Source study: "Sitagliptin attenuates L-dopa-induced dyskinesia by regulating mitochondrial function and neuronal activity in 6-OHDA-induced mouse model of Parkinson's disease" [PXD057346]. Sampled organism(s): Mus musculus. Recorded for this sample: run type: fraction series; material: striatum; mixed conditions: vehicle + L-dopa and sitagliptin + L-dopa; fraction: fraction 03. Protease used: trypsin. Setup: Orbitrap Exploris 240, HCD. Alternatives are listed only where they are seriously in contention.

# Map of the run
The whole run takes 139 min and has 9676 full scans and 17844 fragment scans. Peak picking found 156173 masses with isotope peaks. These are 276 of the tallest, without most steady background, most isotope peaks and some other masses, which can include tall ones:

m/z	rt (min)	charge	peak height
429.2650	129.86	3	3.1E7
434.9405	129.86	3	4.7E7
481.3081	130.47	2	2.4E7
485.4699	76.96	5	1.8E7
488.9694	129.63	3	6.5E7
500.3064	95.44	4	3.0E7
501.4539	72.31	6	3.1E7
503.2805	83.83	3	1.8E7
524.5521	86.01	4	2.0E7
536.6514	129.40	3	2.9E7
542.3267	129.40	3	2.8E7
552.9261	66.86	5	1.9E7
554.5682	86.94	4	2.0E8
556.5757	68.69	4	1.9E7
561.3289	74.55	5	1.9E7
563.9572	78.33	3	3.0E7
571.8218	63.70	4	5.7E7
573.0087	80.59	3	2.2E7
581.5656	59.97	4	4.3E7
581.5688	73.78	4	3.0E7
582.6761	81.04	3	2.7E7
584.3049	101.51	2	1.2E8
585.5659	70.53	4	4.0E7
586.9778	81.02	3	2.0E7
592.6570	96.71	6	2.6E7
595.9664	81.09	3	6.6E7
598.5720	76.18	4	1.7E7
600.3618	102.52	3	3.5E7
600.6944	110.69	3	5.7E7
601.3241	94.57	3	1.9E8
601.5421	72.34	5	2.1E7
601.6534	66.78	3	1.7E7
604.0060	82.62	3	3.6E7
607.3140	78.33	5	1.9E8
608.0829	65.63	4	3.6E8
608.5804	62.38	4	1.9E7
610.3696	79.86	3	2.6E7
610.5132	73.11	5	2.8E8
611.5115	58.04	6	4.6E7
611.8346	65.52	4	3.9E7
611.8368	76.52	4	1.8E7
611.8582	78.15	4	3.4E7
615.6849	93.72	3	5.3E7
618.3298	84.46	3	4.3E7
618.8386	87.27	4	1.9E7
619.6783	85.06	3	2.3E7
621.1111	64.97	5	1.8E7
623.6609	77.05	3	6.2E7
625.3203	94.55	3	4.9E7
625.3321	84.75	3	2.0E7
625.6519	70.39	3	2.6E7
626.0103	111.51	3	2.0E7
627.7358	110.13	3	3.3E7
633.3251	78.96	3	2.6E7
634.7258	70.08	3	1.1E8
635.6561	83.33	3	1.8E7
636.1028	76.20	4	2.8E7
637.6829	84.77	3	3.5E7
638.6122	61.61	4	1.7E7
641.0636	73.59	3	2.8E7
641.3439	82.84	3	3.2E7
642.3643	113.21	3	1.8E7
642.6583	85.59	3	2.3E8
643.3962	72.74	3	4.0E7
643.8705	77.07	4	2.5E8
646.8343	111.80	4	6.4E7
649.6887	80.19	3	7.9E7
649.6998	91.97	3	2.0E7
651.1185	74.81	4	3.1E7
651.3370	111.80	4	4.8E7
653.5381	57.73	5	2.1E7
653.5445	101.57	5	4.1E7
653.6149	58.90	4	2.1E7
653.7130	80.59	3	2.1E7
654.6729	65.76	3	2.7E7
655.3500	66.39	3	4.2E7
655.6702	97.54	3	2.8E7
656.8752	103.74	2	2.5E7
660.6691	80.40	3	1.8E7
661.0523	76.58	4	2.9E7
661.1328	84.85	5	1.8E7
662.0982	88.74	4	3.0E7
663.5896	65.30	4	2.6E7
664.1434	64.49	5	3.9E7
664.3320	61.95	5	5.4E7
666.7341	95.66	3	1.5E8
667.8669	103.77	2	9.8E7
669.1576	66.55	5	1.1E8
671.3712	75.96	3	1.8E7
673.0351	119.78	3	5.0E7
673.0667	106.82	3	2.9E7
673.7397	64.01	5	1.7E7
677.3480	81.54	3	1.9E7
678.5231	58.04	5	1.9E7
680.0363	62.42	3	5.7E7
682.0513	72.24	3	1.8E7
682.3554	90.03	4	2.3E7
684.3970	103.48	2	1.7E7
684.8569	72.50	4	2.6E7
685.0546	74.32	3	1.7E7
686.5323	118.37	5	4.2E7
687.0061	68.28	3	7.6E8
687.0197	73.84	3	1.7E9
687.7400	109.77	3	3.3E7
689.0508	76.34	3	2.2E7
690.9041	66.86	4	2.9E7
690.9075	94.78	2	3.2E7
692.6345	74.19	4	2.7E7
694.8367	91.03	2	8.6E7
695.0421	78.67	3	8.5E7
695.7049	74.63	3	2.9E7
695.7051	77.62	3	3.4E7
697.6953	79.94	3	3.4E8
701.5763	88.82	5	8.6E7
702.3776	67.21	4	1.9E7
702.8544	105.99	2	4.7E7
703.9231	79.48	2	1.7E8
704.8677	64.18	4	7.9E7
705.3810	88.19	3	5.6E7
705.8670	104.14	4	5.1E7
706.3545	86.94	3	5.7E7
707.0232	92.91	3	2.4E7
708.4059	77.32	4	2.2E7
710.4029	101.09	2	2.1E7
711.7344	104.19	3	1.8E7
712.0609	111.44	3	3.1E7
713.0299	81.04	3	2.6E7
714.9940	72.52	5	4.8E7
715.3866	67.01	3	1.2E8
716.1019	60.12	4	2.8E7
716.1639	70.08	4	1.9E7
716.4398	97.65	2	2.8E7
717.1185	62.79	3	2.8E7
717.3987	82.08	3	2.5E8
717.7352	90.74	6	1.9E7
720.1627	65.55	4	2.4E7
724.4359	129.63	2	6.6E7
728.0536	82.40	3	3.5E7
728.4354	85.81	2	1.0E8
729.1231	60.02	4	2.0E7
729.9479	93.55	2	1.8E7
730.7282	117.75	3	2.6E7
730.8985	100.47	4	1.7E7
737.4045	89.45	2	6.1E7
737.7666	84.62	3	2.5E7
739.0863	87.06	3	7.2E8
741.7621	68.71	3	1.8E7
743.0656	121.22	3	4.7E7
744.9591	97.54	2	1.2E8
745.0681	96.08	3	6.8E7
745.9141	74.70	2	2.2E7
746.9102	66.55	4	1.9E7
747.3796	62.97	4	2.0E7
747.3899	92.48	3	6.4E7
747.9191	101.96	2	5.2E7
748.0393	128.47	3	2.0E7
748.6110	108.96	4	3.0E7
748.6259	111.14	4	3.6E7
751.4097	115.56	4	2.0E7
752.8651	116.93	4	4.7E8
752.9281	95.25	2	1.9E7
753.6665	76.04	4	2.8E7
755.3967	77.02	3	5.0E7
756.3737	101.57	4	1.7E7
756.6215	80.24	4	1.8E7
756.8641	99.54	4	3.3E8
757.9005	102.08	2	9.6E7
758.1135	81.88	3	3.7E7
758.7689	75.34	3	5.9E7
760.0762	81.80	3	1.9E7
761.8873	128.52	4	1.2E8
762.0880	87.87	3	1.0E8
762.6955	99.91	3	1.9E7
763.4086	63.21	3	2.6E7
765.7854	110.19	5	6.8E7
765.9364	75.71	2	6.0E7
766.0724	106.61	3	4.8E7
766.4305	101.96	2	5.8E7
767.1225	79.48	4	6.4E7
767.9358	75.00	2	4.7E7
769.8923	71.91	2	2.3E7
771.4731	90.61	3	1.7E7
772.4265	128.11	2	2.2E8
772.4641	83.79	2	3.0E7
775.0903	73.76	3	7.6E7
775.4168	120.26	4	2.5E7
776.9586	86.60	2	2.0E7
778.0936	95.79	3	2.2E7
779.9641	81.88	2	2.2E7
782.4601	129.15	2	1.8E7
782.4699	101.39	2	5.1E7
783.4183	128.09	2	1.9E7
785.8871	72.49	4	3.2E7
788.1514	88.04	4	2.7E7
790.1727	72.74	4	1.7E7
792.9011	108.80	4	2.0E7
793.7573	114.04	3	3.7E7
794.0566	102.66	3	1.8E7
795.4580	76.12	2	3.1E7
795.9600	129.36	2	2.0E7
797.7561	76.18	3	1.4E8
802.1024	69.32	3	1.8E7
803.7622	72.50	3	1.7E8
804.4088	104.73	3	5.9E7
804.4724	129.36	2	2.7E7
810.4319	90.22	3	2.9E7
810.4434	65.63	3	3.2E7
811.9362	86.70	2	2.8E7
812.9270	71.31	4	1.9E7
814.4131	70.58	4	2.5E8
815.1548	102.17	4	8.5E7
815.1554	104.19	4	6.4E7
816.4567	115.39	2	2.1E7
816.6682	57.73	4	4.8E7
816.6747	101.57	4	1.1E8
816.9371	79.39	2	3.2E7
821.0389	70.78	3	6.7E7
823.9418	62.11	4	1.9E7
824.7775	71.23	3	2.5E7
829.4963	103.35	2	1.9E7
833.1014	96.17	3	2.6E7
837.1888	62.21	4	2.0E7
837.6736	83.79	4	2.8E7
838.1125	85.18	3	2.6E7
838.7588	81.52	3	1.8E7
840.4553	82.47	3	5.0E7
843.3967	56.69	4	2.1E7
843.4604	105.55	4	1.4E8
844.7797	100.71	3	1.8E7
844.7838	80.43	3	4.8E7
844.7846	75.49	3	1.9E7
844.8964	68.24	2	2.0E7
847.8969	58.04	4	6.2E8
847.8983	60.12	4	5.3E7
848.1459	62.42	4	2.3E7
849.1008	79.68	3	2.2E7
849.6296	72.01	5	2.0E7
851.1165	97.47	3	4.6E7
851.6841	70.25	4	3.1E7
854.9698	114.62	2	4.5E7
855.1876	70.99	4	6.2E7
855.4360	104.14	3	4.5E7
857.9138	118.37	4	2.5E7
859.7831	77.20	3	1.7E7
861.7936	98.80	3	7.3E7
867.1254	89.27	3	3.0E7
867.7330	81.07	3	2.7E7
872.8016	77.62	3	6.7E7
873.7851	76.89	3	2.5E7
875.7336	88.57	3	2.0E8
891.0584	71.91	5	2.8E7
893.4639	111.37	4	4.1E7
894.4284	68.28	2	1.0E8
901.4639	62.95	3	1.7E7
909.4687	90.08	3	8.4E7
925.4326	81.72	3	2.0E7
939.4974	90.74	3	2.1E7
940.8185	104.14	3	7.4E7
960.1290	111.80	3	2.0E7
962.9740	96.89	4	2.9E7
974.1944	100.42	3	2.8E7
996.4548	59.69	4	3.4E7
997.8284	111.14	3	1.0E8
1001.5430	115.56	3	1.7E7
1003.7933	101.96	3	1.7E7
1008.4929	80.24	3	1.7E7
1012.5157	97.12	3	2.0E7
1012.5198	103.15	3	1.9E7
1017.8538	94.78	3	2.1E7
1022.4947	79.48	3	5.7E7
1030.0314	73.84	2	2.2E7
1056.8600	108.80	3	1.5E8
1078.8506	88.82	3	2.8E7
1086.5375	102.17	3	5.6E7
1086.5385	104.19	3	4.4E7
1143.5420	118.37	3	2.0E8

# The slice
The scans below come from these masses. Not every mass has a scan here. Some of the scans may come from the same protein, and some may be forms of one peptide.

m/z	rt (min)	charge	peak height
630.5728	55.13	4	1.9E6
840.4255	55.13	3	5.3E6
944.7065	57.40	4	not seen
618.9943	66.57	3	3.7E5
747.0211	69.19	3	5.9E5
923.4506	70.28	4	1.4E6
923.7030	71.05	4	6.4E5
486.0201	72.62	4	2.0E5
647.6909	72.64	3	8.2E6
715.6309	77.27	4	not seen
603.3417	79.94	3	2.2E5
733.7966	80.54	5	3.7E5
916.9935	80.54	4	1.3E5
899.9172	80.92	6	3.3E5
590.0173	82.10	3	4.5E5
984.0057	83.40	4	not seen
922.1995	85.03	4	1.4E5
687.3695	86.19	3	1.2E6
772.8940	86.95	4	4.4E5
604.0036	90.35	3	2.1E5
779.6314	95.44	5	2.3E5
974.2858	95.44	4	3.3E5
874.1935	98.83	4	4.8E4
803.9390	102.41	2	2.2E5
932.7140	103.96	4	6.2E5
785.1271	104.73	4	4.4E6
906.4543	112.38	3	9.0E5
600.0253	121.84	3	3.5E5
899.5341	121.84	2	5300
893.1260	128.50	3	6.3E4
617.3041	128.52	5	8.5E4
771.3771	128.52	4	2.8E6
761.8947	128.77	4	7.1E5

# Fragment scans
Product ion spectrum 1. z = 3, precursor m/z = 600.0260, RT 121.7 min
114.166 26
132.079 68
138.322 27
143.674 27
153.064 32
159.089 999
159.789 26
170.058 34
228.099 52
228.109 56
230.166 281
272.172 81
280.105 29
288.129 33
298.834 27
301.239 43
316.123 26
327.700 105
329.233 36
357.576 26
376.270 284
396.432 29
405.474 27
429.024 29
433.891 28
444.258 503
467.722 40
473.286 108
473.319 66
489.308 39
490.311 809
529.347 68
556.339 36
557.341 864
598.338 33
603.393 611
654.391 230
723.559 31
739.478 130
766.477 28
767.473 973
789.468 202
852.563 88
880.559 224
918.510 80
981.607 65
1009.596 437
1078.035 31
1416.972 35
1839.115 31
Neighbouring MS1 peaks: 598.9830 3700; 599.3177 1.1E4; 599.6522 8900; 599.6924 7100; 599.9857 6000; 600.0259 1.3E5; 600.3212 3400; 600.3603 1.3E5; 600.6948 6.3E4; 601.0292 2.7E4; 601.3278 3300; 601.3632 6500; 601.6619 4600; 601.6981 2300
Sequences that fit:
1. (tmt)-VDLPLLEWLNK(tmt) - 0.99
From: Guanine deaminase (Gda, Q9R111)
Annotated peaks:
159.09,imm(W)
230.17,intact tag
288.13,internal EW-CO
301.24,a1
316.12,internal EW
329.23,b1
376.27,y1
444.26,b2
473.29,y2-NH3
490.31,y2
529.35,a3
557.34,b3
603.39,y3
654.39,b4
739.48,a5
767.47,b5
789.47,y4
852.56,a6
880.56,b6
918.51,y5
981.61,a7
1009.60,b7

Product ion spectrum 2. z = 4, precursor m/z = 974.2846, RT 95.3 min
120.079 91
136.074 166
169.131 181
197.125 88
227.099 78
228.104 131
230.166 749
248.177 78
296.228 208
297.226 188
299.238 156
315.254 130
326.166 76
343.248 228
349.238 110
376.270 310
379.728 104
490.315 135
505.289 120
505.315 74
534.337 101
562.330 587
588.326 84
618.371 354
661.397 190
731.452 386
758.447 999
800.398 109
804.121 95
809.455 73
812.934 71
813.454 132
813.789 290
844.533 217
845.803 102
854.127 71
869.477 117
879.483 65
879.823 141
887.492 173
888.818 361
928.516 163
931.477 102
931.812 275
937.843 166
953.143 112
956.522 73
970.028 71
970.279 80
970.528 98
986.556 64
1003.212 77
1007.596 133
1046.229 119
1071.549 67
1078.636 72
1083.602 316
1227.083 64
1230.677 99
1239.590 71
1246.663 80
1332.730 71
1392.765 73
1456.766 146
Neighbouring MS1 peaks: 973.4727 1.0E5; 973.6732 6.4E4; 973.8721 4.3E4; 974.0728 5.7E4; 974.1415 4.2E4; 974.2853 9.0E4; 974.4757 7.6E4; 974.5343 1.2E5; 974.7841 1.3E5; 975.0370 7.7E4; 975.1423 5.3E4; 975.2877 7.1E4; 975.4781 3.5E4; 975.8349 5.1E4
Sequences that fit:
1. (tmt)-IFQILYANEGESK(tmt)K(tmt)EPEFPVEPVGEK(tmt) - 0.99
From: Rho-associated protein kinase 2 (Rock2, P70336)
Annotated peaks:
120.08,imm(F)
136.07,imm(Y)
169.13,internal PV-CO
197.13,internal PV
227.10,internal EP
230.17,intact tag
315.25,a1
326.17,internal PVE
343.25,b1
376.27,y1
379.73,y5^2
490.32,b2
505.32,y2
562.33,y3
618.37,b3
661.40,y4
731.45,b4
758.45,y5
813.45,b15^3
813.79,b15^3 isotope
844.53,b5
845.80,b16^3
869.48,y6-H2O
887.49,y6
888.82,b17^3
937.84,b18^3
970.03,precursor-NH3^4
970.28,precursor-NH3^4 isotope
970.53,precursor-NH3^4 2nd isotope
986.56,y7
1003.21,b20^3
1007.60,b6
1046.23,b21^3
1078.64,b7
1083.60,y8
1230.68,y9
1332.73,b17^2
1456.77,y11

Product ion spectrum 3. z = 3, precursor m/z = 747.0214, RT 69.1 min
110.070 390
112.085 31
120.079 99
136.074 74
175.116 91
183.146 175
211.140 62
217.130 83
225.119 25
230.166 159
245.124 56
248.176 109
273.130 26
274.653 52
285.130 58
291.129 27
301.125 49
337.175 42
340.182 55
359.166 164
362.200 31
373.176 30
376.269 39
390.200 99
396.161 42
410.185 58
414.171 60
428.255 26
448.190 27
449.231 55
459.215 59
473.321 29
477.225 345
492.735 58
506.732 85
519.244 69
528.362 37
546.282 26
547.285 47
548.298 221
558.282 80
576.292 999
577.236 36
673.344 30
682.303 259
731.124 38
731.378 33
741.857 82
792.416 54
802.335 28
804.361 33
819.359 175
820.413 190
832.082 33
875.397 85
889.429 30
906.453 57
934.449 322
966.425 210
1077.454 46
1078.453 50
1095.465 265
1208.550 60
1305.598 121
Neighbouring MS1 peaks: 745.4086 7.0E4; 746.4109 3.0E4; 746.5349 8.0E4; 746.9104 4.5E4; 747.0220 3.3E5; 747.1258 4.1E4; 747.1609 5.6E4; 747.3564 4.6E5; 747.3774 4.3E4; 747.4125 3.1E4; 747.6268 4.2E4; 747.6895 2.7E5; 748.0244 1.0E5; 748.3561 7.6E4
Sequences that fit:
1. (tmt)-C(cam)SVPFNPIEFHYENTR - 0.99
From: Nuclear RNA export factor 1 (Nxf1, Q99JX7)
Annotated peaks:
110.07,imm(H)
112.09,imm(R-NH3)
120.08,imm(F)
136.07,imm(Y)
175.12,y1
183.15,internal PI-CO
211.14,internal PI
217.13,internal PF-CO
230.17,intact tag
245.12,internal PF
273.13,internal HY-CO
285.13,internal FH
301.13,internal HY
340.18,internal PIE
359.17,internal PFN
362.20,a1
373.18,y3-NH3
396.16,internal EFH-H2O
410.19,y6^2
414.17,internal EFH
448.19,internal FHY
449.23,a2
459.22,b2-H2O
477.23,b2
519.24,y4
548.30,a3
558.28,b3-H2O
576.29,b3
577.24,internal EFHY
673.34,b4
682.30,y5
792.42,a5
802.34,y6-NH3
819.36,y6
820.41,b5
906.45,a6
934.45,b6
966.43,y7
1077.45,y8-H2O
1078.45,y8-NH3
1095.47,y8
1208.55,y9
1305.60,y10

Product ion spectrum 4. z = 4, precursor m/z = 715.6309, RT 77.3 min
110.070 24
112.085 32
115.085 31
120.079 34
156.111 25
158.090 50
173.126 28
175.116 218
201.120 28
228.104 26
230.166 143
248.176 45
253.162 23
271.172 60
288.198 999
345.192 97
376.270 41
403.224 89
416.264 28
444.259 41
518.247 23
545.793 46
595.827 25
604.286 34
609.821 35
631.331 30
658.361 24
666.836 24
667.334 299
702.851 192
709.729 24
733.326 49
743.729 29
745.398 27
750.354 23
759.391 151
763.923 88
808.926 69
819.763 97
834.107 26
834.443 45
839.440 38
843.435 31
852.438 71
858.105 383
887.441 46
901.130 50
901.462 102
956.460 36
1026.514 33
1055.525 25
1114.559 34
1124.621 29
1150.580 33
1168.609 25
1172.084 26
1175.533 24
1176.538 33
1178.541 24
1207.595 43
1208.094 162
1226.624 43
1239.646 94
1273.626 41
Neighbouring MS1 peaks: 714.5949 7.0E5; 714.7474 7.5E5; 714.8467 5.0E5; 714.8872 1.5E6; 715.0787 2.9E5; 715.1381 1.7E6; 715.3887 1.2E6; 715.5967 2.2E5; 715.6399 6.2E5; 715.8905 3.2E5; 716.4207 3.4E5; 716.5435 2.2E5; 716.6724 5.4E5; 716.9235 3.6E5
Sequences that fit:
1. (tmt)-DVC(cam)EK(tmt)QDALVSLRQQLDDLR - 0.99
From: Protein RUFY3 (Rufy3, Q9D394)
Annotated peaks:
112.09,imm(R-NH3)
158.09,y1-NH3
173.13,internal SL-CO
175.12,y1
201.12,internal SL
230.17,intact tag
271.17,y2-NH3
288.20,y2
345.19,b1
403.22,y3
416.26,a2
444.26,b2
518.25,y4
545.79,b5^2
604.29,b3
609.82,b6^2
631.33,y5
658.36,b13^3
667.33,b7^2
702.85,b8^2
709.73,y16^3
733.33,b4
743.73,b15^3
759.39,y6
763.92,y13^2
808.93,b10^2
819.76,b17^3
843.44,b11-H2O^2
852.44,b11^2
858.11,b18^3
887.44,y7
1026.51,y8-NH3
1226.62,y10-NH3

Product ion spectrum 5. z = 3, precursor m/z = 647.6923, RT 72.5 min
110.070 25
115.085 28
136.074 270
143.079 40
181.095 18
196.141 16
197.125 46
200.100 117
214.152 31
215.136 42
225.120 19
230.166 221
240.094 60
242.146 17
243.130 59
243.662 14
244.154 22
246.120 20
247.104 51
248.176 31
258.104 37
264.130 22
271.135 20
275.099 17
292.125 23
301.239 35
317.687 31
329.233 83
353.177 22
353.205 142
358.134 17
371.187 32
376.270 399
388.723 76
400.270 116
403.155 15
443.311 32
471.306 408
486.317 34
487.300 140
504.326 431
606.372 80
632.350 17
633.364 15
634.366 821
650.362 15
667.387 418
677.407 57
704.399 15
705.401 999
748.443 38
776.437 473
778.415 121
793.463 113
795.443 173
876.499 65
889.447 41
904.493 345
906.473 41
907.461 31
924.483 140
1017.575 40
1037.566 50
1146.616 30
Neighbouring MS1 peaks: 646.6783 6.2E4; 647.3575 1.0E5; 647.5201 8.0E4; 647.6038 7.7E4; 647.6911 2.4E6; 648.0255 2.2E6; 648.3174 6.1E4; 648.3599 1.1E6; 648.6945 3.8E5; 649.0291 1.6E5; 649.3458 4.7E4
Sequences that fit:
1. (tmt)-VAAYAAQLEQYQK(tmt) - 0.99
From: Beta-soluble NSF attachment protein (Napb, P28663)
Annotated peaks:
115.09,internal AA-CO
136.07,imm(Y)
143.08,internal AA
200.10,internal AQ
214.15,internal QL-CO
215.14,internal LE-CO
225.12,internal LE-H2O
230.17,intact tag
240.09,internal EQ-H2O
242.15,internal QL
243.13,internal LE
244.15,y2-NH3^2
258.10,internal EQ
264.13,internal QY-CO
271.14,internal AAQ
292.13,internal QY
301.24,a1
329.23,b1
353.18,internal QLE-H2O
371.19,internal QLE
376.27,y1
400.27,b2
443.31,a3
471.31,b3
486.32,y2-H2O
487.30,y2-NH3
504.33,y2
606.37,a4
634.37,b4
650.36,y3-NH3
667.39,y3
677.41,a5
705.40,b5
748.44,a6
776.44,b6
778.42,y4-NH3
795.44,y4
876.50,a7
904.49,b7
906.47,y5-H2O
907.46,y5-NH3
924.48,y5
1017.58,b8
1037.57,y6
1146.62,b9

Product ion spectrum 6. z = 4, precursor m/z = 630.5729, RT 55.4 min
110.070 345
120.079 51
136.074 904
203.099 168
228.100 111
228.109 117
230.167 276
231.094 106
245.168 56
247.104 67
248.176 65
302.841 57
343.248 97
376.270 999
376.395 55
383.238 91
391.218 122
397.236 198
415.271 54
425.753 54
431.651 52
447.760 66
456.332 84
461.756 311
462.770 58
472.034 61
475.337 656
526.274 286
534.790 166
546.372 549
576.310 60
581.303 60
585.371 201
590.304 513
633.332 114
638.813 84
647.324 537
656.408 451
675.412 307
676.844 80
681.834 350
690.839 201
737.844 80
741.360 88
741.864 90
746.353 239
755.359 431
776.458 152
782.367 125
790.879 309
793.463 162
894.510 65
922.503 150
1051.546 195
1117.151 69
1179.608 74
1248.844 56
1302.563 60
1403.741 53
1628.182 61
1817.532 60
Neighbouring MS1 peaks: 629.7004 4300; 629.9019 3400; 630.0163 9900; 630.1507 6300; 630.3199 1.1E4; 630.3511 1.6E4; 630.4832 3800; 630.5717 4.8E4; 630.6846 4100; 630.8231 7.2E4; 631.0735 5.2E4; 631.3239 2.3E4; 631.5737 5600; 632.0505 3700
Sequences that fit:
1. (tmt)-LLEAHEEQNSEAYTEAVK(tmt) - 0.99
From: Beta-soluble NSF attachment protein (Napb, P28663)
Annotated peaks:
110.07,imm(H)
136.07,imm(Y)
203.10,internal TE-CO
230.17,intact tag
231.09,internal TE
343.25,b1
376.27,y1
397.24,b5^2
456.33,b2
461.76,b6^2
475.34,y2
526.27,b7^2
546.37,y3
581.30,b8-H2O^2
585.37,b3
590.30,b8^2
638.81,b9-NH3^2
647.32,b9^2
656.41,b4
675.41,y4
681.83,b10-H2O^2
690.84,b10^2
746.35,b11-H2O^2
755.36,b11^2
776.46,y5
782.37,b12-NH3^2
790.88,b12^2
793.46,b5
894.51,a6
922.50,b6
1051.55,b7
1179.61,b8

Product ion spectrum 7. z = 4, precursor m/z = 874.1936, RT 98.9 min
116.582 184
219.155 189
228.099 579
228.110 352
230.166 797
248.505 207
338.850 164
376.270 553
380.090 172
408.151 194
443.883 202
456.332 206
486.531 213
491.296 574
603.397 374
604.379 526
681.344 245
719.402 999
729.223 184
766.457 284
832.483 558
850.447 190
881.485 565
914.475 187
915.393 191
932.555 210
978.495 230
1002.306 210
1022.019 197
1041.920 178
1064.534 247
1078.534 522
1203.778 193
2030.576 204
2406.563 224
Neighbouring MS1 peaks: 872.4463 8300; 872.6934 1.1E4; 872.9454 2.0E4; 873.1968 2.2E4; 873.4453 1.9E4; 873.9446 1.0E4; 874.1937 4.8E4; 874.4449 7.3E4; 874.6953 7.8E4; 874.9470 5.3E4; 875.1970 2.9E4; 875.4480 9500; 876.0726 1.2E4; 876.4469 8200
Sequences that fit:
1. (tmt)-ILFYDSEQDK(tmt)EQSNPYM(ox)VLDIDK(tmt) - 0.90
From: Rho-associated protein kinase 2 (Rock2, P70336)
Annotated peaks:
230.17,intact tag
376.27,y1
408.15,internal PYM(ox)
456.33,b2
491.30,y2
603.40,b3
604.38,y3
719.40,y4
766.46,b4
832.48,y5
881.49,b5
1078.53,b14^2

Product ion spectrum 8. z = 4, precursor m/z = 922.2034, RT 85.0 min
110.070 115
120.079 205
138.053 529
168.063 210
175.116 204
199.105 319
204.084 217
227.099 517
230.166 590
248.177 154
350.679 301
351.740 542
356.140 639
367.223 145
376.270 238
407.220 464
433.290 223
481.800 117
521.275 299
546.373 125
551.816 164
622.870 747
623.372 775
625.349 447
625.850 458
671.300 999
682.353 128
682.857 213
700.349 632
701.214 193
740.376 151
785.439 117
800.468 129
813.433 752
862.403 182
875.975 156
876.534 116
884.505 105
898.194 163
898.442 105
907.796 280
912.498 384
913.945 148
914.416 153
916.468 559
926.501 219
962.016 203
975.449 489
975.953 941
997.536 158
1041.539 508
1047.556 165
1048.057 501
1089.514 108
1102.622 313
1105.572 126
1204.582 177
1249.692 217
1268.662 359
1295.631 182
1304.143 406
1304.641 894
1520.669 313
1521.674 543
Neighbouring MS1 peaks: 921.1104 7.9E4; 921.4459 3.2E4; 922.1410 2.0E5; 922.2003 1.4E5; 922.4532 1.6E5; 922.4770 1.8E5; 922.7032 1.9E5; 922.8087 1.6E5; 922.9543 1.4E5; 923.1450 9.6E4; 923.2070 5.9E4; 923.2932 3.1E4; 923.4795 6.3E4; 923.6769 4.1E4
Sequences that fit:
1. (tmt)-HGFELVELNPEELPEEDDDFPESTGVK(tmt)R - 0.90
From: Alpha- and gamma-adaptin-binding protein p34 (Aagab, Q8R2R3)
Annotated peaks:
110.07,imm(H)
120.08,imm(F)
175.12,y1
230.17,intact tag
350.68,b4^2
356.14,internal PEE
367.22,b1
407.22,b5^2
521.28,b7^2
551.82,y8^2
625.35,y9^2
625.85,y9^2 isotope
682.86,y10^2
700.35,b4
701.21,internal PEEDDD
740.38,y11^2
785.44,a5
813.43,b5
862.40,y13^2
876.53,y6
884.51,a6
912.50,b6
975.45,y15^2
975.95,y15^2 isotope
1041.54,b7
1102.62,y8
1249.69,y9
1268.66,b9

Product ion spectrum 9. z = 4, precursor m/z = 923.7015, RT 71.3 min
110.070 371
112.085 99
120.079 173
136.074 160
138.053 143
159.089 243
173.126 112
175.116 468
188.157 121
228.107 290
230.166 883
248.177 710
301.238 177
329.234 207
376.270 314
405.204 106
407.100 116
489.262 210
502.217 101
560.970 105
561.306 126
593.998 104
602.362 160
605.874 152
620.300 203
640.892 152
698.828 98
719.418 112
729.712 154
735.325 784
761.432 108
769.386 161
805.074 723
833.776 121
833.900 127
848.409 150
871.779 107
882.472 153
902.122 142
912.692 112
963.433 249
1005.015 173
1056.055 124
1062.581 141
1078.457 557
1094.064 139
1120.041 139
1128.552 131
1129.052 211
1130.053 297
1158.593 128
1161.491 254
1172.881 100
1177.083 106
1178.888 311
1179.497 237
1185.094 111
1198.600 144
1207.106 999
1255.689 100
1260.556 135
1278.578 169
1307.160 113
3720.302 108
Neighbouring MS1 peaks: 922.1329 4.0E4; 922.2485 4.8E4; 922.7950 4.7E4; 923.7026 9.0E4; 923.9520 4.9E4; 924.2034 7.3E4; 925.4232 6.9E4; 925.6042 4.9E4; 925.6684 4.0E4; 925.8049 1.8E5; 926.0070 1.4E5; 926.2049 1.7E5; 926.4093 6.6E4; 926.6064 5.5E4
Sequences that fit:
1. (tmt)-VC(cam)MDLN(deam)DTVPEYK(tmt)ETTEESVK(tmt)ETER via the M+1 peak - 0.90
From: Guanine deaminase (Gda, Q9R111)
Annotated peaks:
112.09,imm(R-NH3)
136.07,imm(Y)
175.12,y1
230.17,intact tag
301.24,a1
329.23,b1
405.20,y3
407.10,internal C(cam)MD
489.26,b2
620.30,b3
729.71,y14^3
735.33,b4
769.39,y11^2
805.07,y16^3
833.90,y12^2
848.41,b5
871.78,y18^3
963.43,b6
1078.46,b7
1094.06,y14^2
1158.59,y15^2
1161.49,b8-H2O
1179.50,b8
1198.60,y16-NH3^2
1207.11,y16^2
1260.56,b9-H2O
1278.58,b9
1307.16,y18^2

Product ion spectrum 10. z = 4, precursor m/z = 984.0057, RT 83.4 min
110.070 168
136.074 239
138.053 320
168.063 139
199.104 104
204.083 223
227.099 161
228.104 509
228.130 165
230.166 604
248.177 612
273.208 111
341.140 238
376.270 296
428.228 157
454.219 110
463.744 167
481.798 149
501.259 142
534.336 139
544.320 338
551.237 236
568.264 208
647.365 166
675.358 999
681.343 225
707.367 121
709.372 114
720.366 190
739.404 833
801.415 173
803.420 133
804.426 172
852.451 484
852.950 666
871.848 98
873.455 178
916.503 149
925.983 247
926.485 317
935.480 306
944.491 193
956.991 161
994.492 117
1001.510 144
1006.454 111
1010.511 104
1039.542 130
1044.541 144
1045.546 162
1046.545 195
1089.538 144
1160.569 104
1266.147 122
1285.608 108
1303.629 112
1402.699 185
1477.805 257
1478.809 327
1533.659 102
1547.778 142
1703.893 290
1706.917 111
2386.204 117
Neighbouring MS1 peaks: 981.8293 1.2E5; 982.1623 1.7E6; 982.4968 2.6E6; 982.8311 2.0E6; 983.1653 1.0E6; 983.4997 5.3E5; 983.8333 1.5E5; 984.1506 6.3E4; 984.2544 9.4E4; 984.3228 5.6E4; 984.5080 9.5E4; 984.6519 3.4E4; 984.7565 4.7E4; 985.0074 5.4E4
Sequences that fit:
1. (tmt)-AVGSMPTAGSAGSVPENLNLFPEPGSK(tmt)SEETGK(tmt) - 0.90
From: Stromal membrane-associated protein 2 (Smap2, Q7TN29)
Annotated peaks:
230.17,intact tag
273.21,a1
341.14,internal PEN
376.27,y1
454.22,internal PENL
534.34,y3
544.32,b4
568.26,internal PENLN
647.37,a5
675.36,b5
681.34,internal PENLNL
739.40,y10^2
852.45,y12^2
852.95,y12^2 isotope
873.46,b7
916.50,a8
925.98,y13^2
926.49,b8-H2O
944.49,b8
1001.51,b9
1039.54,y15^2
1266.15,y19^2
1285.61,b13-H2O
1303.63,b13
1402.70,b14
1477.81,y10
1478.81,y10 isotope
1703.89,y12

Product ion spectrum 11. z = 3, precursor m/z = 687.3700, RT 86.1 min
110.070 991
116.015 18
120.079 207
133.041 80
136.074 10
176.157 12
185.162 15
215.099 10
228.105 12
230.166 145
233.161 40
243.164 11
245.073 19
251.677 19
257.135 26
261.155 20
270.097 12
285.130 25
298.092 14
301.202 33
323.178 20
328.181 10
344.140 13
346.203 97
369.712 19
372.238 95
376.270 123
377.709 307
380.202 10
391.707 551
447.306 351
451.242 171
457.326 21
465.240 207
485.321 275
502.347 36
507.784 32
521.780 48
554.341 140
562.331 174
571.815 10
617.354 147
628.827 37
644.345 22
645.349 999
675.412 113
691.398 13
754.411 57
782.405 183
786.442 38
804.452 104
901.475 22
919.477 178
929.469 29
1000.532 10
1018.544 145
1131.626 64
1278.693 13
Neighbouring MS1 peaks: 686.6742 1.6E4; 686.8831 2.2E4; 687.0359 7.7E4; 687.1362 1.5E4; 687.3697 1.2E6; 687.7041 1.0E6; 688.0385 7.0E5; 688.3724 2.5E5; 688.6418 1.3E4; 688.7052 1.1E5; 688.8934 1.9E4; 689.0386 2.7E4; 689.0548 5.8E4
Sequences that fit:
1. (tmt)-AALC(cam)HFIVDELN(deam)AK(tmt) - 0.99
From: Beta-soluble NSF attachment protein (Napb, P28663)
Annotated peaks:
110.07,imm(H)
120.08,imm(F)
133.04,imm(C(cam))
215.10,internal VD
230.17,intact tag
233.16,internal FI-CO
245.07,internal DE
257.14,internal HF-CO
261.16,internal FI
270.10,internal C(cam)H-CO
285.13,internal HF
298.09,internal C(cam)H
301.20,b1
328.18,internal IVD
344.14,internal VDE
372.24,b2
376.27,y1
391.71,b5^2
447.31,y2
451.24,y6-H2O^2
457.33,a3
465.24,b6^2
485.32,b3
521.78,b7^2
562.33,y3
617.35,a4
628.83,b9^2
645.35,b4
675.41,y4
754.41,a5
782.41,b5
786.44,y5-H2O
804.45,y5
901.48,y6-H2O
919.48,y6
929.47,b6
1000.53,y7-H2O
1018.54,y7
1131.63,y8
1278.69,y9

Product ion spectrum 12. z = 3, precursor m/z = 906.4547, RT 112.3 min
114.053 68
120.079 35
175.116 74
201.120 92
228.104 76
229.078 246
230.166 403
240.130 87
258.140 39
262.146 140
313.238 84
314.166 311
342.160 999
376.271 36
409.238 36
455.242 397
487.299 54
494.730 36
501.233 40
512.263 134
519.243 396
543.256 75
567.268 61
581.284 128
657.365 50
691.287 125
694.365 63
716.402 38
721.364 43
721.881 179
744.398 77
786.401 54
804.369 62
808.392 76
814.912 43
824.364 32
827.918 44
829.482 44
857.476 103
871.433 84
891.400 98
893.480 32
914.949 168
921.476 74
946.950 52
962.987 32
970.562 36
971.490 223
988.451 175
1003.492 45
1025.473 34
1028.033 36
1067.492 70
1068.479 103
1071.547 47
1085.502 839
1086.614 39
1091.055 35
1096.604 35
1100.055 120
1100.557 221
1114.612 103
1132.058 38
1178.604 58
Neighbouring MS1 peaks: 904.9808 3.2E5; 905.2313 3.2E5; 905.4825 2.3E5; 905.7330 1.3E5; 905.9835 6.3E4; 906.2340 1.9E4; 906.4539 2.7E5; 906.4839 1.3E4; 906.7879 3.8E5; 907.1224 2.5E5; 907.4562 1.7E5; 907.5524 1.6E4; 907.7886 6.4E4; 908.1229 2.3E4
Sequences that fit:
1. (ac)-ADLLGSILSSM(ox)EK(tmt)PPSLGDQESR - 0.99
From: Sperm-associated antigen 7 (Spag7, Q7TNE3)
Annotated peaks:
114.05,b1
175.12,y1
201.12,internal SI
229.08,b2
230.17,intact tag
240.13,internal LGS-H2O
258.14,internal LGS
262.15,y2
314.17,a3
342.16,b3
455.24,b4
487.30,internal EK(tmt)
494.73,y9^2
501.23,y4-H2O
512.26,b5
519.24,y4
543.26,y10^2
567.27,internal PPSLGD
581.28,b6-H2O
691.29,y6
694.37,b7-H2O
721.36,internal SM(ox)EK(tmt)
721.88,y11^2
786.40,y12^2
804.37,y7
891.40,y8
914.95,y15-CH4SO^2
946.95,y15^2
971.49,y16-CH4SO^2
988.45,y9
1003.49,y16^2
1067.49,y10-H2O
1068.48,y10-NH3
1085.50,y10
1091.06,b19-H2O^2
1100.06,b19^2
1100.56,b19^2 isotope
1132.06,y19^2

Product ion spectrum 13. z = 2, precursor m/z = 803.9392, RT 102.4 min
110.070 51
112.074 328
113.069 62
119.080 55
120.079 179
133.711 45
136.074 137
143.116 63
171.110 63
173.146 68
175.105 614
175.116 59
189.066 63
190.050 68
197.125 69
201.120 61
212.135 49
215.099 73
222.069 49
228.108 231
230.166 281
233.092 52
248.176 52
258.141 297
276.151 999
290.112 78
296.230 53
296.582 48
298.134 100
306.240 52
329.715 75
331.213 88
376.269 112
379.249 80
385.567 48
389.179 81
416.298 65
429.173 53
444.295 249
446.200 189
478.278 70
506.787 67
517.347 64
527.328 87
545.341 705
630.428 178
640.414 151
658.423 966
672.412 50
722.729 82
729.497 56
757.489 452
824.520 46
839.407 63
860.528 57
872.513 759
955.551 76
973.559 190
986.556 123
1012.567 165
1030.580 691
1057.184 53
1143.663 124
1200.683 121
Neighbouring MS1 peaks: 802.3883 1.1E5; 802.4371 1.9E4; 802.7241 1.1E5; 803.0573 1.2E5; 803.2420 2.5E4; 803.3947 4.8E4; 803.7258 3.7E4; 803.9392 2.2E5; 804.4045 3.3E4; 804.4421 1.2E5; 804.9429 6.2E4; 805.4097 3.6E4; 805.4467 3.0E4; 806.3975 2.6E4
Sequences that fit: unidentified

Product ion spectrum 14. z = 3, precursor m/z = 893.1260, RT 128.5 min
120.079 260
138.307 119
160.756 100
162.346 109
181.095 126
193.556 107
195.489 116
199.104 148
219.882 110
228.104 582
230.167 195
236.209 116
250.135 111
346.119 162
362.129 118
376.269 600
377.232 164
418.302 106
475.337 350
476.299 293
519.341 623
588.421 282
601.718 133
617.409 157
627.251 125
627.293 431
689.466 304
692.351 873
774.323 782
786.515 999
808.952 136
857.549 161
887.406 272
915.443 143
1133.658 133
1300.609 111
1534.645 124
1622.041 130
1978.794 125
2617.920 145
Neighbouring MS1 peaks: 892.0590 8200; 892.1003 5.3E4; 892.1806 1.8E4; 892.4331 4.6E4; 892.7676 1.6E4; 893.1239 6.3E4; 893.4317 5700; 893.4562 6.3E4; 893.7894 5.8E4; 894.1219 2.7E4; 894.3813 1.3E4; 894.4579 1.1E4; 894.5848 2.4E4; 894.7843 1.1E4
Sequences that fit:
1. (tmt)-FVC(triox)M(ox)LVTEDNVFEAPTLVK(tmt) - 0.90
From: CD166 antigen (Alcam, Q61490)
Annotated peaks:
120.08,imm(F)
181.10,internal PT-H2O
199.10,internal PT
230.17,intact tag
346.12,internal TED
376.27,y1
377.23,b1
475.34,y2
476.30,b2
588.42,y3
627.29,b3
689.47,y4
774.32,b4
786.52,y5
857.55,y6
887.41,b5
1133.66,y8

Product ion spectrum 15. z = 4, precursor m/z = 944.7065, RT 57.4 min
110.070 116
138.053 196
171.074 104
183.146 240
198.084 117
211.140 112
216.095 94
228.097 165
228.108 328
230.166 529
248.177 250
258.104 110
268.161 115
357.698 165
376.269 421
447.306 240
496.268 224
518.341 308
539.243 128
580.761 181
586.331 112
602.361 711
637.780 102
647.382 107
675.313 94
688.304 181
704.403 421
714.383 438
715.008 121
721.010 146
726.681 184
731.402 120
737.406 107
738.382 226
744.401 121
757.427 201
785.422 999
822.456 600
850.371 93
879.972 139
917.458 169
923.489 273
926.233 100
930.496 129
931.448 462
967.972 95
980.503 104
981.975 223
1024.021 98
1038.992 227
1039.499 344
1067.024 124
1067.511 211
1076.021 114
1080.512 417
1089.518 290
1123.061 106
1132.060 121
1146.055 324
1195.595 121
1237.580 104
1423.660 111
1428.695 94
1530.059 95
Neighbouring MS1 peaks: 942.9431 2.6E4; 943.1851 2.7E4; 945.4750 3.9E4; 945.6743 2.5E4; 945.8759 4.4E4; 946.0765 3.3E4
Sequences that fit: none found

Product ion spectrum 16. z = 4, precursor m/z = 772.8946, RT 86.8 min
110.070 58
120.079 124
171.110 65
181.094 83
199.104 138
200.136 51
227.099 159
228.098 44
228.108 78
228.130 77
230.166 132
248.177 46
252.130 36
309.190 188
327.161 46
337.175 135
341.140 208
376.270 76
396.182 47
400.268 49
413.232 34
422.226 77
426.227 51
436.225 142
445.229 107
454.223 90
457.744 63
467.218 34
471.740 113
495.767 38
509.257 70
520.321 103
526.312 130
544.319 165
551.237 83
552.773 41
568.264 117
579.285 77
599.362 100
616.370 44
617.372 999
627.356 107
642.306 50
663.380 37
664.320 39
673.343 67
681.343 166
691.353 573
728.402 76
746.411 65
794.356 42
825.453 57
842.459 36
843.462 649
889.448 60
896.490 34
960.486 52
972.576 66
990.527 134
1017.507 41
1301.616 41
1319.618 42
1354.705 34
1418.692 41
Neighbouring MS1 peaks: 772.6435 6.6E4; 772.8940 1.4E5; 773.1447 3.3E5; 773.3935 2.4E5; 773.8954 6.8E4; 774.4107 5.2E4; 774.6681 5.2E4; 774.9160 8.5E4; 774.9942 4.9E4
Sequences that fit:
1. (tmt)-AVGSM(ox)PTAGSAGSVPENLNLFPEPGSK(tmt) - 0.99
From: Stromal membrane-associated protein 2 (Smap2, Q7TN29)
Annotated peaks:
120.08,imm(F)
171.11,internal PT-CO
181.09,internal PT-H2O
199.10,internal PT
200.14,internal NL-CO
227.10,internal PE
228.13,internal NL
230.17,intact tag
309.19,y4^2
327.16,internal PTAG
341.14,internal PEN
376.27,y1
400.27,b2
413.23,y6-H2O^2
454.22,internal PENL
495.77,y7^2
520.32,y3
526.31,b4-H2O
544.32,b4
568.26,internal PENLN
599.36,y4-H2O
617.37,y4
627.36,b5-CH4SO
673.34,b5-H2O
681.34,internal PENLNL
691.35,b5
728.40,y5-H2O
746.41,y5
825.45,y6-H2O
843.46,y6
889.45,b7
896.49,b8-CH4SO
960.49,b8
990.53,y7
1017.51,b9
1301.62,b13-H2O
1319.62,b13
1418.69,b14

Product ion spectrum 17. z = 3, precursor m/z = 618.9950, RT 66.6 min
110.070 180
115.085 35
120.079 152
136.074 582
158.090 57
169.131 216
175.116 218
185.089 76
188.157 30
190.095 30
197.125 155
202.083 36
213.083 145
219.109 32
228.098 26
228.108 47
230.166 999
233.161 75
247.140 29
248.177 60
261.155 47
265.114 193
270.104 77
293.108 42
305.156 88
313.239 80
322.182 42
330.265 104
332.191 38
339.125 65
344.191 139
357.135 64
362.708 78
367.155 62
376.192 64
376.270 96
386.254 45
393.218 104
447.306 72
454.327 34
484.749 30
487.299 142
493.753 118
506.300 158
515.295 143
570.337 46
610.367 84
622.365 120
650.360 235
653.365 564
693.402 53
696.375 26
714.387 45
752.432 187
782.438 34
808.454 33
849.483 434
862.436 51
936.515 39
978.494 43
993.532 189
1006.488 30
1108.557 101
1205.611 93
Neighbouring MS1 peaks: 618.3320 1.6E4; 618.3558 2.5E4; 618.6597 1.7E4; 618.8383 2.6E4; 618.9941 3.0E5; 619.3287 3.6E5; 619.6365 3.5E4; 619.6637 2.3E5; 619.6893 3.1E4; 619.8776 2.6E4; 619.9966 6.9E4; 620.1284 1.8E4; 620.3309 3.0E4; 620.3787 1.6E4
Sequences that fit:
1. YEK(tmt)PDGSPVFIAFR - 0.99
From: CD166 antigen (Alcam, Q61490)
Annotated peaks:
120.08,imm(F)
136.07,imm(Y)
158.09,y1-NH3
169.13,internal PV-CO
175.12,y1
185.09,internal SP
197.13,internal PV
213.08,internal PD
219.11,internal AF
230.17,intact tag
233.16,internal FI-CO
247.14,internal VF
261.16,internal FI
265.11,a2
270.10,internal PDG
293.11,b2
305.16,y2-NH3
322.18,y2
332.19,internal FIA
344.19,internal PVF
357.14,internal PDGS
376.19,y3-NH3
393.22,y3
487.30,internal EK(tmt)
506.30,y4
570.34,internal K(tmt)PD
622.37,a3
650.36,b3
653.37,y5
752.43,y6
849.48,y7
862.44,b5
936.52,y8
978.49,a7
993.53,y9
1006.49,b7
1108.56,y10
1205.61,y11

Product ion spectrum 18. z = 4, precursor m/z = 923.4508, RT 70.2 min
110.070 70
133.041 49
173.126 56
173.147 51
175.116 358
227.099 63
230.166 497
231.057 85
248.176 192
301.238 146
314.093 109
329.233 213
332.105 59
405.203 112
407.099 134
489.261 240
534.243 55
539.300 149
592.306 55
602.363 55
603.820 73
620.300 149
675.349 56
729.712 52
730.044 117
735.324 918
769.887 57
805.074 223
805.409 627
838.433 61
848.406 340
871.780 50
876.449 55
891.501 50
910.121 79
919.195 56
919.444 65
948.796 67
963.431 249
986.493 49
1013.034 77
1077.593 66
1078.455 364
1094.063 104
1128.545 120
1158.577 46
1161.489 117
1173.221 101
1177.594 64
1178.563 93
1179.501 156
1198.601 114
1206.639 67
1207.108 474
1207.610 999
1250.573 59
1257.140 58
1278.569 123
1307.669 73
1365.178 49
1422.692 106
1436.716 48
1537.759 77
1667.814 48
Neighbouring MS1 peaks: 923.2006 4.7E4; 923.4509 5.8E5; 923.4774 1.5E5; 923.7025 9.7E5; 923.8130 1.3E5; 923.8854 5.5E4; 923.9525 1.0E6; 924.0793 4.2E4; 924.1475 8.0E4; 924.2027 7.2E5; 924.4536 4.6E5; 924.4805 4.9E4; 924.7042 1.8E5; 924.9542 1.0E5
Sequences that fit:
1. (tmt)-VC(cam)MDLN(deam)DTVPEYK(tmt)ETTEESVK(tmt)ETER - 0.99
From: Guanine deaminase (Gda, Q9R111)
Annotated peaks:
133.04,imm(C(cam))
175.12,y1
227.10,internal PE
230.17,intact tag
231.06,internal N(deam)D
301.24,a1
314.09,internal N(deam)DT-H2O
329.23,b1
332.11,internal N(deam)DT
405.20,y3
407.10,internal C(cam)MD
489.26,b2
534.24,y4
539.30,y7^2
592.31,a3
603.82,y8^2
620.30,b3
729.71,y14^3
730.04,y14^3 isotope
735.32,b4
805.07,y16^3
805.41,y16^3 isotope
848.41,b5
871.78,y18^3
876.45,internal PEYK(tmt)E
891.50,y5
910.12,y19^3
919.20,precursor-NH3^4
919.44,precursor-NH3^4 isotope
963.43,b6
1077.59,y7
1078.46,b7
1094.06,y14^2
1158.58,y15^2
1161.49,b8-H2O
1178.56,b16^2
1179.50,b8
1198.60,y16-NH3^2
1206.64,y8
1207.11,y16^2
1207.61,y16^2 isotope
1250.57,a9
1278.57,b9
1436.72,y10
1537.76,y11

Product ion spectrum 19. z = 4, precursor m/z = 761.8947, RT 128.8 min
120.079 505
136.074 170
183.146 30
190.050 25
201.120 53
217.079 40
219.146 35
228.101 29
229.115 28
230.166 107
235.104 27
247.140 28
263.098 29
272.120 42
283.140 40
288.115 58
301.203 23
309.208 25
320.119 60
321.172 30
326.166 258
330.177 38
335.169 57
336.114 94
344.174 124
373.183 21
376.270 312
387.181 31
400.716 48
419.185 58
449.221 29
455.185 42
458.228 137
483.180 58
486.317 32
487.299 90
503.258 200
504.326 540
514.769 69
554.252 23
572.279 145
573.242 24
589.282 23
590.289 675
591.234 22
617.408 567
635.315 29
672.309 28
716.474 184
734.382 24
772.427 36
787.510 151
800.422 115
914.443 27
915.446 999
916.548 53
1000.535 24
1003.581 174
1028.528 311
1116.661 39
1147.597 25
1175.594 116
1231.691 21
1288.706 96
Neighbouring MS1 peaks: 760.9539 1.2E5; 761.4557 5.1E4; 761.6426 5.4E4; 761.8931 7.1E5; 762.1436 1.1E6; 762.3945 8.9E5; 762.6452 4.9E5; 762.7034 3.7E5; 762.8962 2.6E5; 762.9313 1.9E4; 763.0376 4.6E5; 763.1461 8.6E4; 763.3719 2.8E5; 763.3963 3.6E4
Sequences that fit:
1. (tmt)-ASDSPIDLFYGDFVGDISEAVIQK(tmt) - 0.99
From: Guanine deaminase (Gda, Q9R111)
Annotated peaks:
120.08,imm(F)
136.07,imm(Y)
201.12,internal IS
217.08,internal SE
219.15,internal FV-CO
229.12,internal ID
230.17,intact tag
235.10,internal DF-CO
247.14,internal FV
263.10,internal DF
272.12,internal VGD
288.12,internal SEA
301.20,b1
309.21,y3^2
320.12,internal GDF
326.17,internal PID
336.11,internal YGD
376.27,y1
387.18,internal SEAV
419.19,internal GDFV
483.18,internal FYGD
486.32,y2-H2O
487.30,y2-NH3
503.26,b3
504.33,y2
572.28,b4-H2O
590.29,b4
617.41,y3
716.47,y4
772.43,a6
787.51,y5
800.42,b6
915.45,b7
916.55,y6
1000.54,a8
1003.58,y7
1028.53,b8
1116.66,y8
1147.60,a9
1175.59,b9
1231.69,y9
1288.71,y10

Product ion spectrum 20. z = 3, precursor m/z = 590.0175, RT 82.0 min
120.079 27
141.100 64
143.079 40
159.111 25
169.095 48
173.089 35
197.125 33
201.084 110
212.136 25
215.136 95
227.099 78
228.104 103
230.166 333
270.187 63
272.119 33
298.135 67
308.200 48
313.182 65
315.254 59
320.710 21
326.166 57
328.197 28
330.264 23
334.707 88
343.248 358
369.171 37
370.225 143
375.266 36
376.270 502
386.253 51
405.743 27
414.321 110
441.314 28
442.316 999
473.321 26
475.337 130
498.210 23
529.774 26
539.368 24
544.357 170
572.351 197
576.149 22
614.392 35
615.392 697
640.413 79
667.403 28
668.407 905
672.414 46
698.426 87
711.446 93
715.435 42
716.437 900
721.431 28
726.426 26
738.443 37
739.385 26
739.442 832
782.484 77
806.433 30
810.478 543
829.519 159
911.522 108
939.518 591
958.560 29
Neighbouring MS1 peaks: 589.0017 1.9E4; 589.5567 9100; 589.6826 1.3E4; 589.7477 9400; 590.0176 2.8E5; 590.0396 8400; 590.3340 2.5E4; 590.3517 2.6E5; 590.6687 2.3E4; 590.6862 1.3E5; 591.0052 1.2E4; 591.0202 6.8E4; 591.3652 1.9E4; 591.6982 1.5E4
Sequences that fit:
1. (tmt)-LVPEAAEITAS(-h2o)VK(tmt) - 0.90
From: Protein RUFY3 (Rufy3, Q9D394)
Annotated peaks:
141.10,internal S(-h2o)V-CO
143.08,internal AA
169.10,internal S(-h2o)V
173.09,internal TA
197.13,internal VP
201.08,internal EA
215.14,internal IT
227.10,internal PE
230.17,intact tag
272.12,internal EAA
298.14,internal PEA
308.20,y4^2
315.25,a1
326.17,internal VPE
343.25,b1
369.17,internal PEAA
376.27,y1
414.32,a2
442.32,b2
475.34,y2
498.21,internal PEAAE
539.37,b3
544.36,y3
615.39,y4
640.41,a4
668.41,b4
698.43,y5-H2O
711.45,a5
716.44,y5
721.43,b5-H2O
739.44,b5
782.48,a6
810.48,b6
829.52,y6
911.52,a7
939.52,b7
958.56,y7

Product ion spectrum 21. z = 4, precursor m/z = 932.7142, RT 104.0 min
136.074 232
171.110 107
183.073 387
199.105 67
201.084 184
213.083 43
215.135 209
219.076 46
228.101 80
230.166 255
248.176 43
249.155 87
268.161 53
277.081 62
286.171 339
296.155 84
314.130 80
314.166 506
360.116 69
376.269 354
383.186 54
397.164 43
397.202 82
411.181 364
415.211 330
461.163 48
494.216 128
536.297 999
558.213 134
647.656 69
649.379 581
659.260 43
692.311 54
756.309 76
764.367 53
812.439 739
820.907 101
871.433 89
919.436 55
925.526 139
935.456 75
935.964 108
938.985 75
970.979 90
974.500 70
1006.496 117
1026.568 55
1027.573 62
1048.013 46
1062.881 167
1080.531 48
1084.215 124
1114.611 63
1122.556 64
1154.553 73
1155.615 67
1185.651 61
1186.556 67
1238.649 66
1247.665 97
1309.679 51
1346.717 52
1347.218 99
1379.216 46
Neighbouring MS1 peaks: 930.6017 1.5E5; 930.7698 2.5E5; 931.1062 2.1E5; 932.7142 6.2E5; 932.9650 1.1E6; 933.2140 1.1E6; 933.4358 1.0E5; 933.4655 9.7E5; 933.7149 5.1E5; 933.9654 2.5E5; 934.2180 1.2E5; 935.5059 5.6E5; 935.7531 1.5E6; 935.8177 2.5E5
Sequences that fit:
1. (ac)-SALTPPTDM(ox)PTPTTDK(tmt)ITQAAM(ox)ETIYLC(cam)K(tmt) - 0.90
From: Protein RUFY3 (Rufy3, Q9D394)
Annotated peaks:
136.07,imm(Y)
171.11,internal TP-CO
183.07,b2-H2O
199.11,internal TP
201.08,b2
215.14,internal LT
219.08,internal AM(ox)
230.17,intact tag
277.08,internal M(ox)E
286.17,a3
296.16,b3-H2O
314.13,internal PTD
314.17,b3
360.12,internal DM(ox)P
376.27,y1
397.20,b4-H2O
411.18,internal PPTD
415.21,b4
461.16,internal PTDM(ox)
536.30,y2
558.21,internal PPTDM(ox)
649.38,y3
659.26,internal PTDM(ox)PT
812.44,y4
925.53,y5
1026.57,y6
1027.57,y6 isotope
1155.62,y7
1238.65,y8-CH4SO
1309.68,y9-CH4SO

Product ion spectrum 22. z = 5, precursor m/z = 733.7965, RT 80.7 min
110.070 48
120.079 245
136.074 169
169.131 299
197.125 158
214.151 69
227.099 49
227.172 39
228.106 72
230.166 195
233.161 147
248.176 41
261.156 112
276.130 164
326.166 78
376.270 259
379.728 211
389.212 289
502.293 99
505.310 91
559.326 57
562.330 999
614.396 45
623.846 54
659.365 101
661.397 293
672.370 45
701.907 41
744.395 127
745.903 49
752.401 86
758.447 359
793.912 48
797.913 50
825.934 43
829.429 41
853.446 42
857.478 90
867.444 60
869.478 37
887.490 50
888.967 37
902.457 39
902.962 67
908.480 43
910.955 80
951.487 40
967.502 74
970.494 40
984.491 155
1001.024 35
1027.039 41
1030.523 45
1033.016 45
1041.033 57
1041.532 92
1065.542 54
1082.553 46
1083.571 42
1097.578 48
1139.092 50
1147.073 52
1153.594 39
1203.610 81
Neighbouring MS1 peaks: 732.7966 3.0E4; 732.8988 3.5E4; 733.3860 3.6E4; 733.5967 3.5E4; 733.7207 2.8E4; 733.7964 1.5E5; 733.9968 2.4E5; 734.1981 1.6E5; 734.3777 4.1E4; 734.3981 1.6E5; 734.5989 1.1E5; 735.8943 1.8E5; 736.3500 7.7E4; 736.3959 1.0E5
Against scan 2, this peptide measures about 229.16 Da lighter. Recurring here: that scan's y1, y2, y3, y4, y5, y5^2 and y6. Moved by the same mass: scan 2's b2 to 261.16, b3 to 389.21, b4 to 502.29.
Sequences that fit:
1. IFQILYANEGESK(tmt)K(tmt)EPEFPVEPVGEK(tmt) - 0.90
From: Rho-associated protein kinase 2 (Rock2, P70336)
Annotated peaks:
120.08,imm(F)
136.07,imm(Y)
169.13,internal PV-CO
197.13,internal PV
227.10,internal EP
227.17,internal IL
230.17,intact tag
233.16,a2
261.16,b2
276.13,internal FQ
326.17,internal PVE
376.27,y1
379.73,y5^2
389.21,b3
502.29,b4
505.31,y2
562.33,y3
661.40,y4
758.45,y5
853.45,b13-NH3^2
869.48,y6-H2O
887.49,y6

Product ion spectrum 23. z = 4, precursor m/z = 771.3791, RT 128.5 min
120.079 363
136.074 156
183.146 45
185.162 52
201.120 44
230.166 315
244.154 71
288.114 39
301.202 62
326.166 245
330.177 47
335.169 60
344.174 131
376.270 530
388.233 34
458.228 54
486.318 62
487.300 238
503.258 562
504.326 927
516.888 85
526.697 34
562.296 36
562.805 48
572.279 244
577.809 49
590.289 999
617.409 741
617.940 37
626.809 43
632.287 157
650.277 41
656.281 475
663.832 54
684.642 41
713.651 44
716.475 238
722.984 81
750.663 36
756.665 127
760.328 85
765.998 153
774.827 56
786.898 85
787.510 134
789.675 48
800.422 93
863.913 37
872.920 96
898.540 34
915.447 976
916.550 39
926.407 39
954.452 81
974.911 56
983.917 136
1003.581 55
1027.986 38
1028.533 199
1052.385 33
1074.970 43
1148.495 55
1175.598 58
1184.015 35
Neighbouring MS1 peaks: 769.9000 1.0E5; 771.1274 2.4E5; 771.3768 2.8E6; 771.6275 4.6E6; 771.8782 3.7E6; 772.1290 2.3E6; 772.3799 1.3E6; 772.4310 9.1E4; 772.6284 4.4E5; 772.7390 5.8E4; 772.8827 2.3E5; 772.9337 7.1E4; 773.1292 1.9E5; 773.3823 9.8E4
Relative to scan 19, this peptide measures about 37.94 Da heavier. Recurring here: scan 19's b9, y1, y2, y3, y4, y5, y6 and y7.
Sequences that fit:
1. (tmt)-ASDSPIDLFYGDFVGDISEAVIQK(tmt) with a calcium ion in place of two protons (+37.947 Da); the site is not settled - 0.90
From: Guanine deaminase (Gda, Q9R111)
Annotated peaks:
120.08,imm(F)
136.07,imm(Y)
201.12,internal IS
230.17,intact tag
244.15,y2-NH3^2
288.11,internal SEA
301.20,b1
326.17,internal PID
376.27,y1
388.23,b2
486.32,y2-H2O
487.30,y2-NH3
503.26,b3
504.33,y2
562.30,a4
572.28,b4-H2O
590.29,b4
617.41,y3
626.81,y9-NH3^2
663.83,y10^2
716.48,y4
786.90,y12^2
787.51,y5
800.42,b6
863.91,y14-H2O^2
872.92,y14^2
898.54,y6-H2O
915.45,b7
916.55,y6
954.45,y15^2
1003.58,y7
1027.99,y16^2
1028.53,b8
1175.60,b9

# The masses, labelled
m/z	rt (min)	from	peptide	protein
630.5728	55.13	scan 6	(tmt)-LLEAHEEQNSEAYTEAVK(tmt)	Napb
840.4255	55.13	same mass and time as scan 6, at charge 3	(tmt)-LLEAHEEQNSEAYTEAVK(tmt)	Napb
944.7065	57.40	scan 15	unassigned	-
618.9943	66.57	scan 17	YEK(tmt)PDGSPVFIAFR	Alcam
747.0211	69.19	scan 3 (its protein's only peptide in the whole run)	(tmt)-C(cam)SVPFNPIEFHYENTR	Nxf1 (rests on one peptide)
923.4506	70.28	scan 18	(tmt)-VC(cam)MDLN(deam)DTVPEYK(tmt)ETTEESVK(tmt)ETER	Gda
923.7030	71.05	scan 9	(tmt)-VC(cam)MDLN(deam)DTVPEYK(tmt)ETTEESVK(tmt)ETER via the M+1 peak	Gda
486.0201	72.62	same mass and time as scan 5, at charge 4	(tmt)-VAAYAAQLEQYQK(tmt)	Napb
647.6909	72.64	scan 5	(tmt)-VAAYAAQLEQYQK(tmt)	Napb
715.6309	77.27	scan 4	(tmt)-DVC(cam)EK(tmt)QDALVSLRQQLDDLR	Rufy3
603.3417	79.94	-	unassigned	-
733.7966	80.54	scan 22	IFQILYANEGESK(tmt)K(tmt)EPEFPVEPVGEK(tmt)	Rock2
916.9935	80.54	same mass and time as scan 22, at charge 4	IFQILYANEGESK(tmt)K(tmt)EPEFPVEPVGEK(tmt)	Rock2
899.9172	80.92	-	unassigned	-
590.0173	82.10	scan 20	(tmt)-LVPEAAEITAS(-h2o)VK(tmt)	Rufy3
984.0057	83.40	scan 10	(tmt)-AVGSMPTAGSAGSVPENLNLFPEPGSK(tmt)SEETGK(tmt)	Smap2
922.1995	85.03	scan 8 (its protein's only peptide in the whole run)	(tmt)-HGFELVELNPEELPEEDDDFPESTGVK(tmt)R	Aagab (rests on one peptide)
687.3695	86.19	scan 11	(tmt)-AALC(cam)HFIVDELN(deam)AK(tmt)	Napb
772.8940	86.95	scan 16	(tmt)-AVGSM(ox)PTAGSAGSVPENLNLFPEPGSK(tmt)	Smap2
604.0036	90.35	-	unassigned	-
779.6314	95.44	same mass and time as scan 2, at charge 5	(tmt)-IFQILYANEGESK(tmt)K(tmt)EPEFPVEPVGEK(tmt)	Rock2
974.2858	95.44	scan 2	(tmt)-IFQILYANEGESK(tmt)K(tmt)EPEFPVEPVGEK(tmt)	Rock2
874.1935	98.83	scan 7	(tmt)-ILFYDSEQDK(tmt)EQSNPYM(ox)VLDIDK(tmt)	Rock2
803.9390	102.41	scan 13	unassigned	-
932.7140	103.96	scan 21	(ac)-SALTPPTDM(ox)PTPTTDK(tmt)ITQAAM(ox)ETIYLC(cam)K(tmt)	Rufy3
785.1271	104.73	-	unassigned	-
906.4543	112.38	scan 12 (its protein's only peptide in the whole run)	(ac)-ADLLGSILSSM(ox)EK(tmt)PPSLGDQESR	Spag7 (rests on one peptide)
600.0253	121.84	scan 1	(tmt)-VDLPLLEWLNK(tmt)	Gda
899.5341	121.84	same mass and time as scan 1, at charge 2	(tmt)-VDLPLLEWLNK(tmt)	Gda
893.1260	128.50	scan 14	(tmt)-FVC(triox)M(ox)LVTEDNVFEAPTLVK(tmt)	Alcam
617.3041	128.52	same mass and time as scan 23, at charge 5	(tmt)-ASDSPIDLFYGDFVGDISEAVIQK(tmt) plus a calcium ion in place of two protons (+37.947 Da), site not determined	Gda
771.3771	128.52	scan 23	(tmt)-ASDSPIDLFYGDFVGDISEAVIQK(tmt) plus a calcium ion in place of two protons (+37.947 Da), site not determined	Gda
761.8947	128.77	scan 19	(tmt)-ASDSPIDLFYGDFVGDISEAVIQK(tmt)	Gda

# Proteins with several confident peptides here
- Scans 1, 9, 18, 19 and 23: 3 peptides of Guanine deaminase (Gda, Q9R111). These scans cover residues 95-105, 169-193 and 404-427 of its 454 residues.
- Scans 2, 7 and 22: 2 peptides of Rho-associated protein kinase 2 (Rock2, P70336). These scans cover residues 1182-1204 and 1227-1252 of its 1388 residues.
- Scans 4, 20 and 21: 3 peptides of Protein RUFY3 (Rufy3, Q9D394). These scans cover residues 2-30, 139-151 and 383-402 of its 469 residues.
- Scans 5, 6 and 11: 3 peptides of Beta-soluble NSF attachment protein (Napb, P28663). These scans cover residues 168-180, 209-222 and 247-264 of its 298 residues.
- Scans 10 and 16: 2 peptides of Stromal membrane-associated protein 2 (Smap2, Q7TN29). These scans cover residues 227-259 of its 428 residues.
- Scans 14 and 17: 2 peptides of CD166 antigen (Alcam, Q61490). These scans cover residues 58-71 and 111-129 of its 583 residues.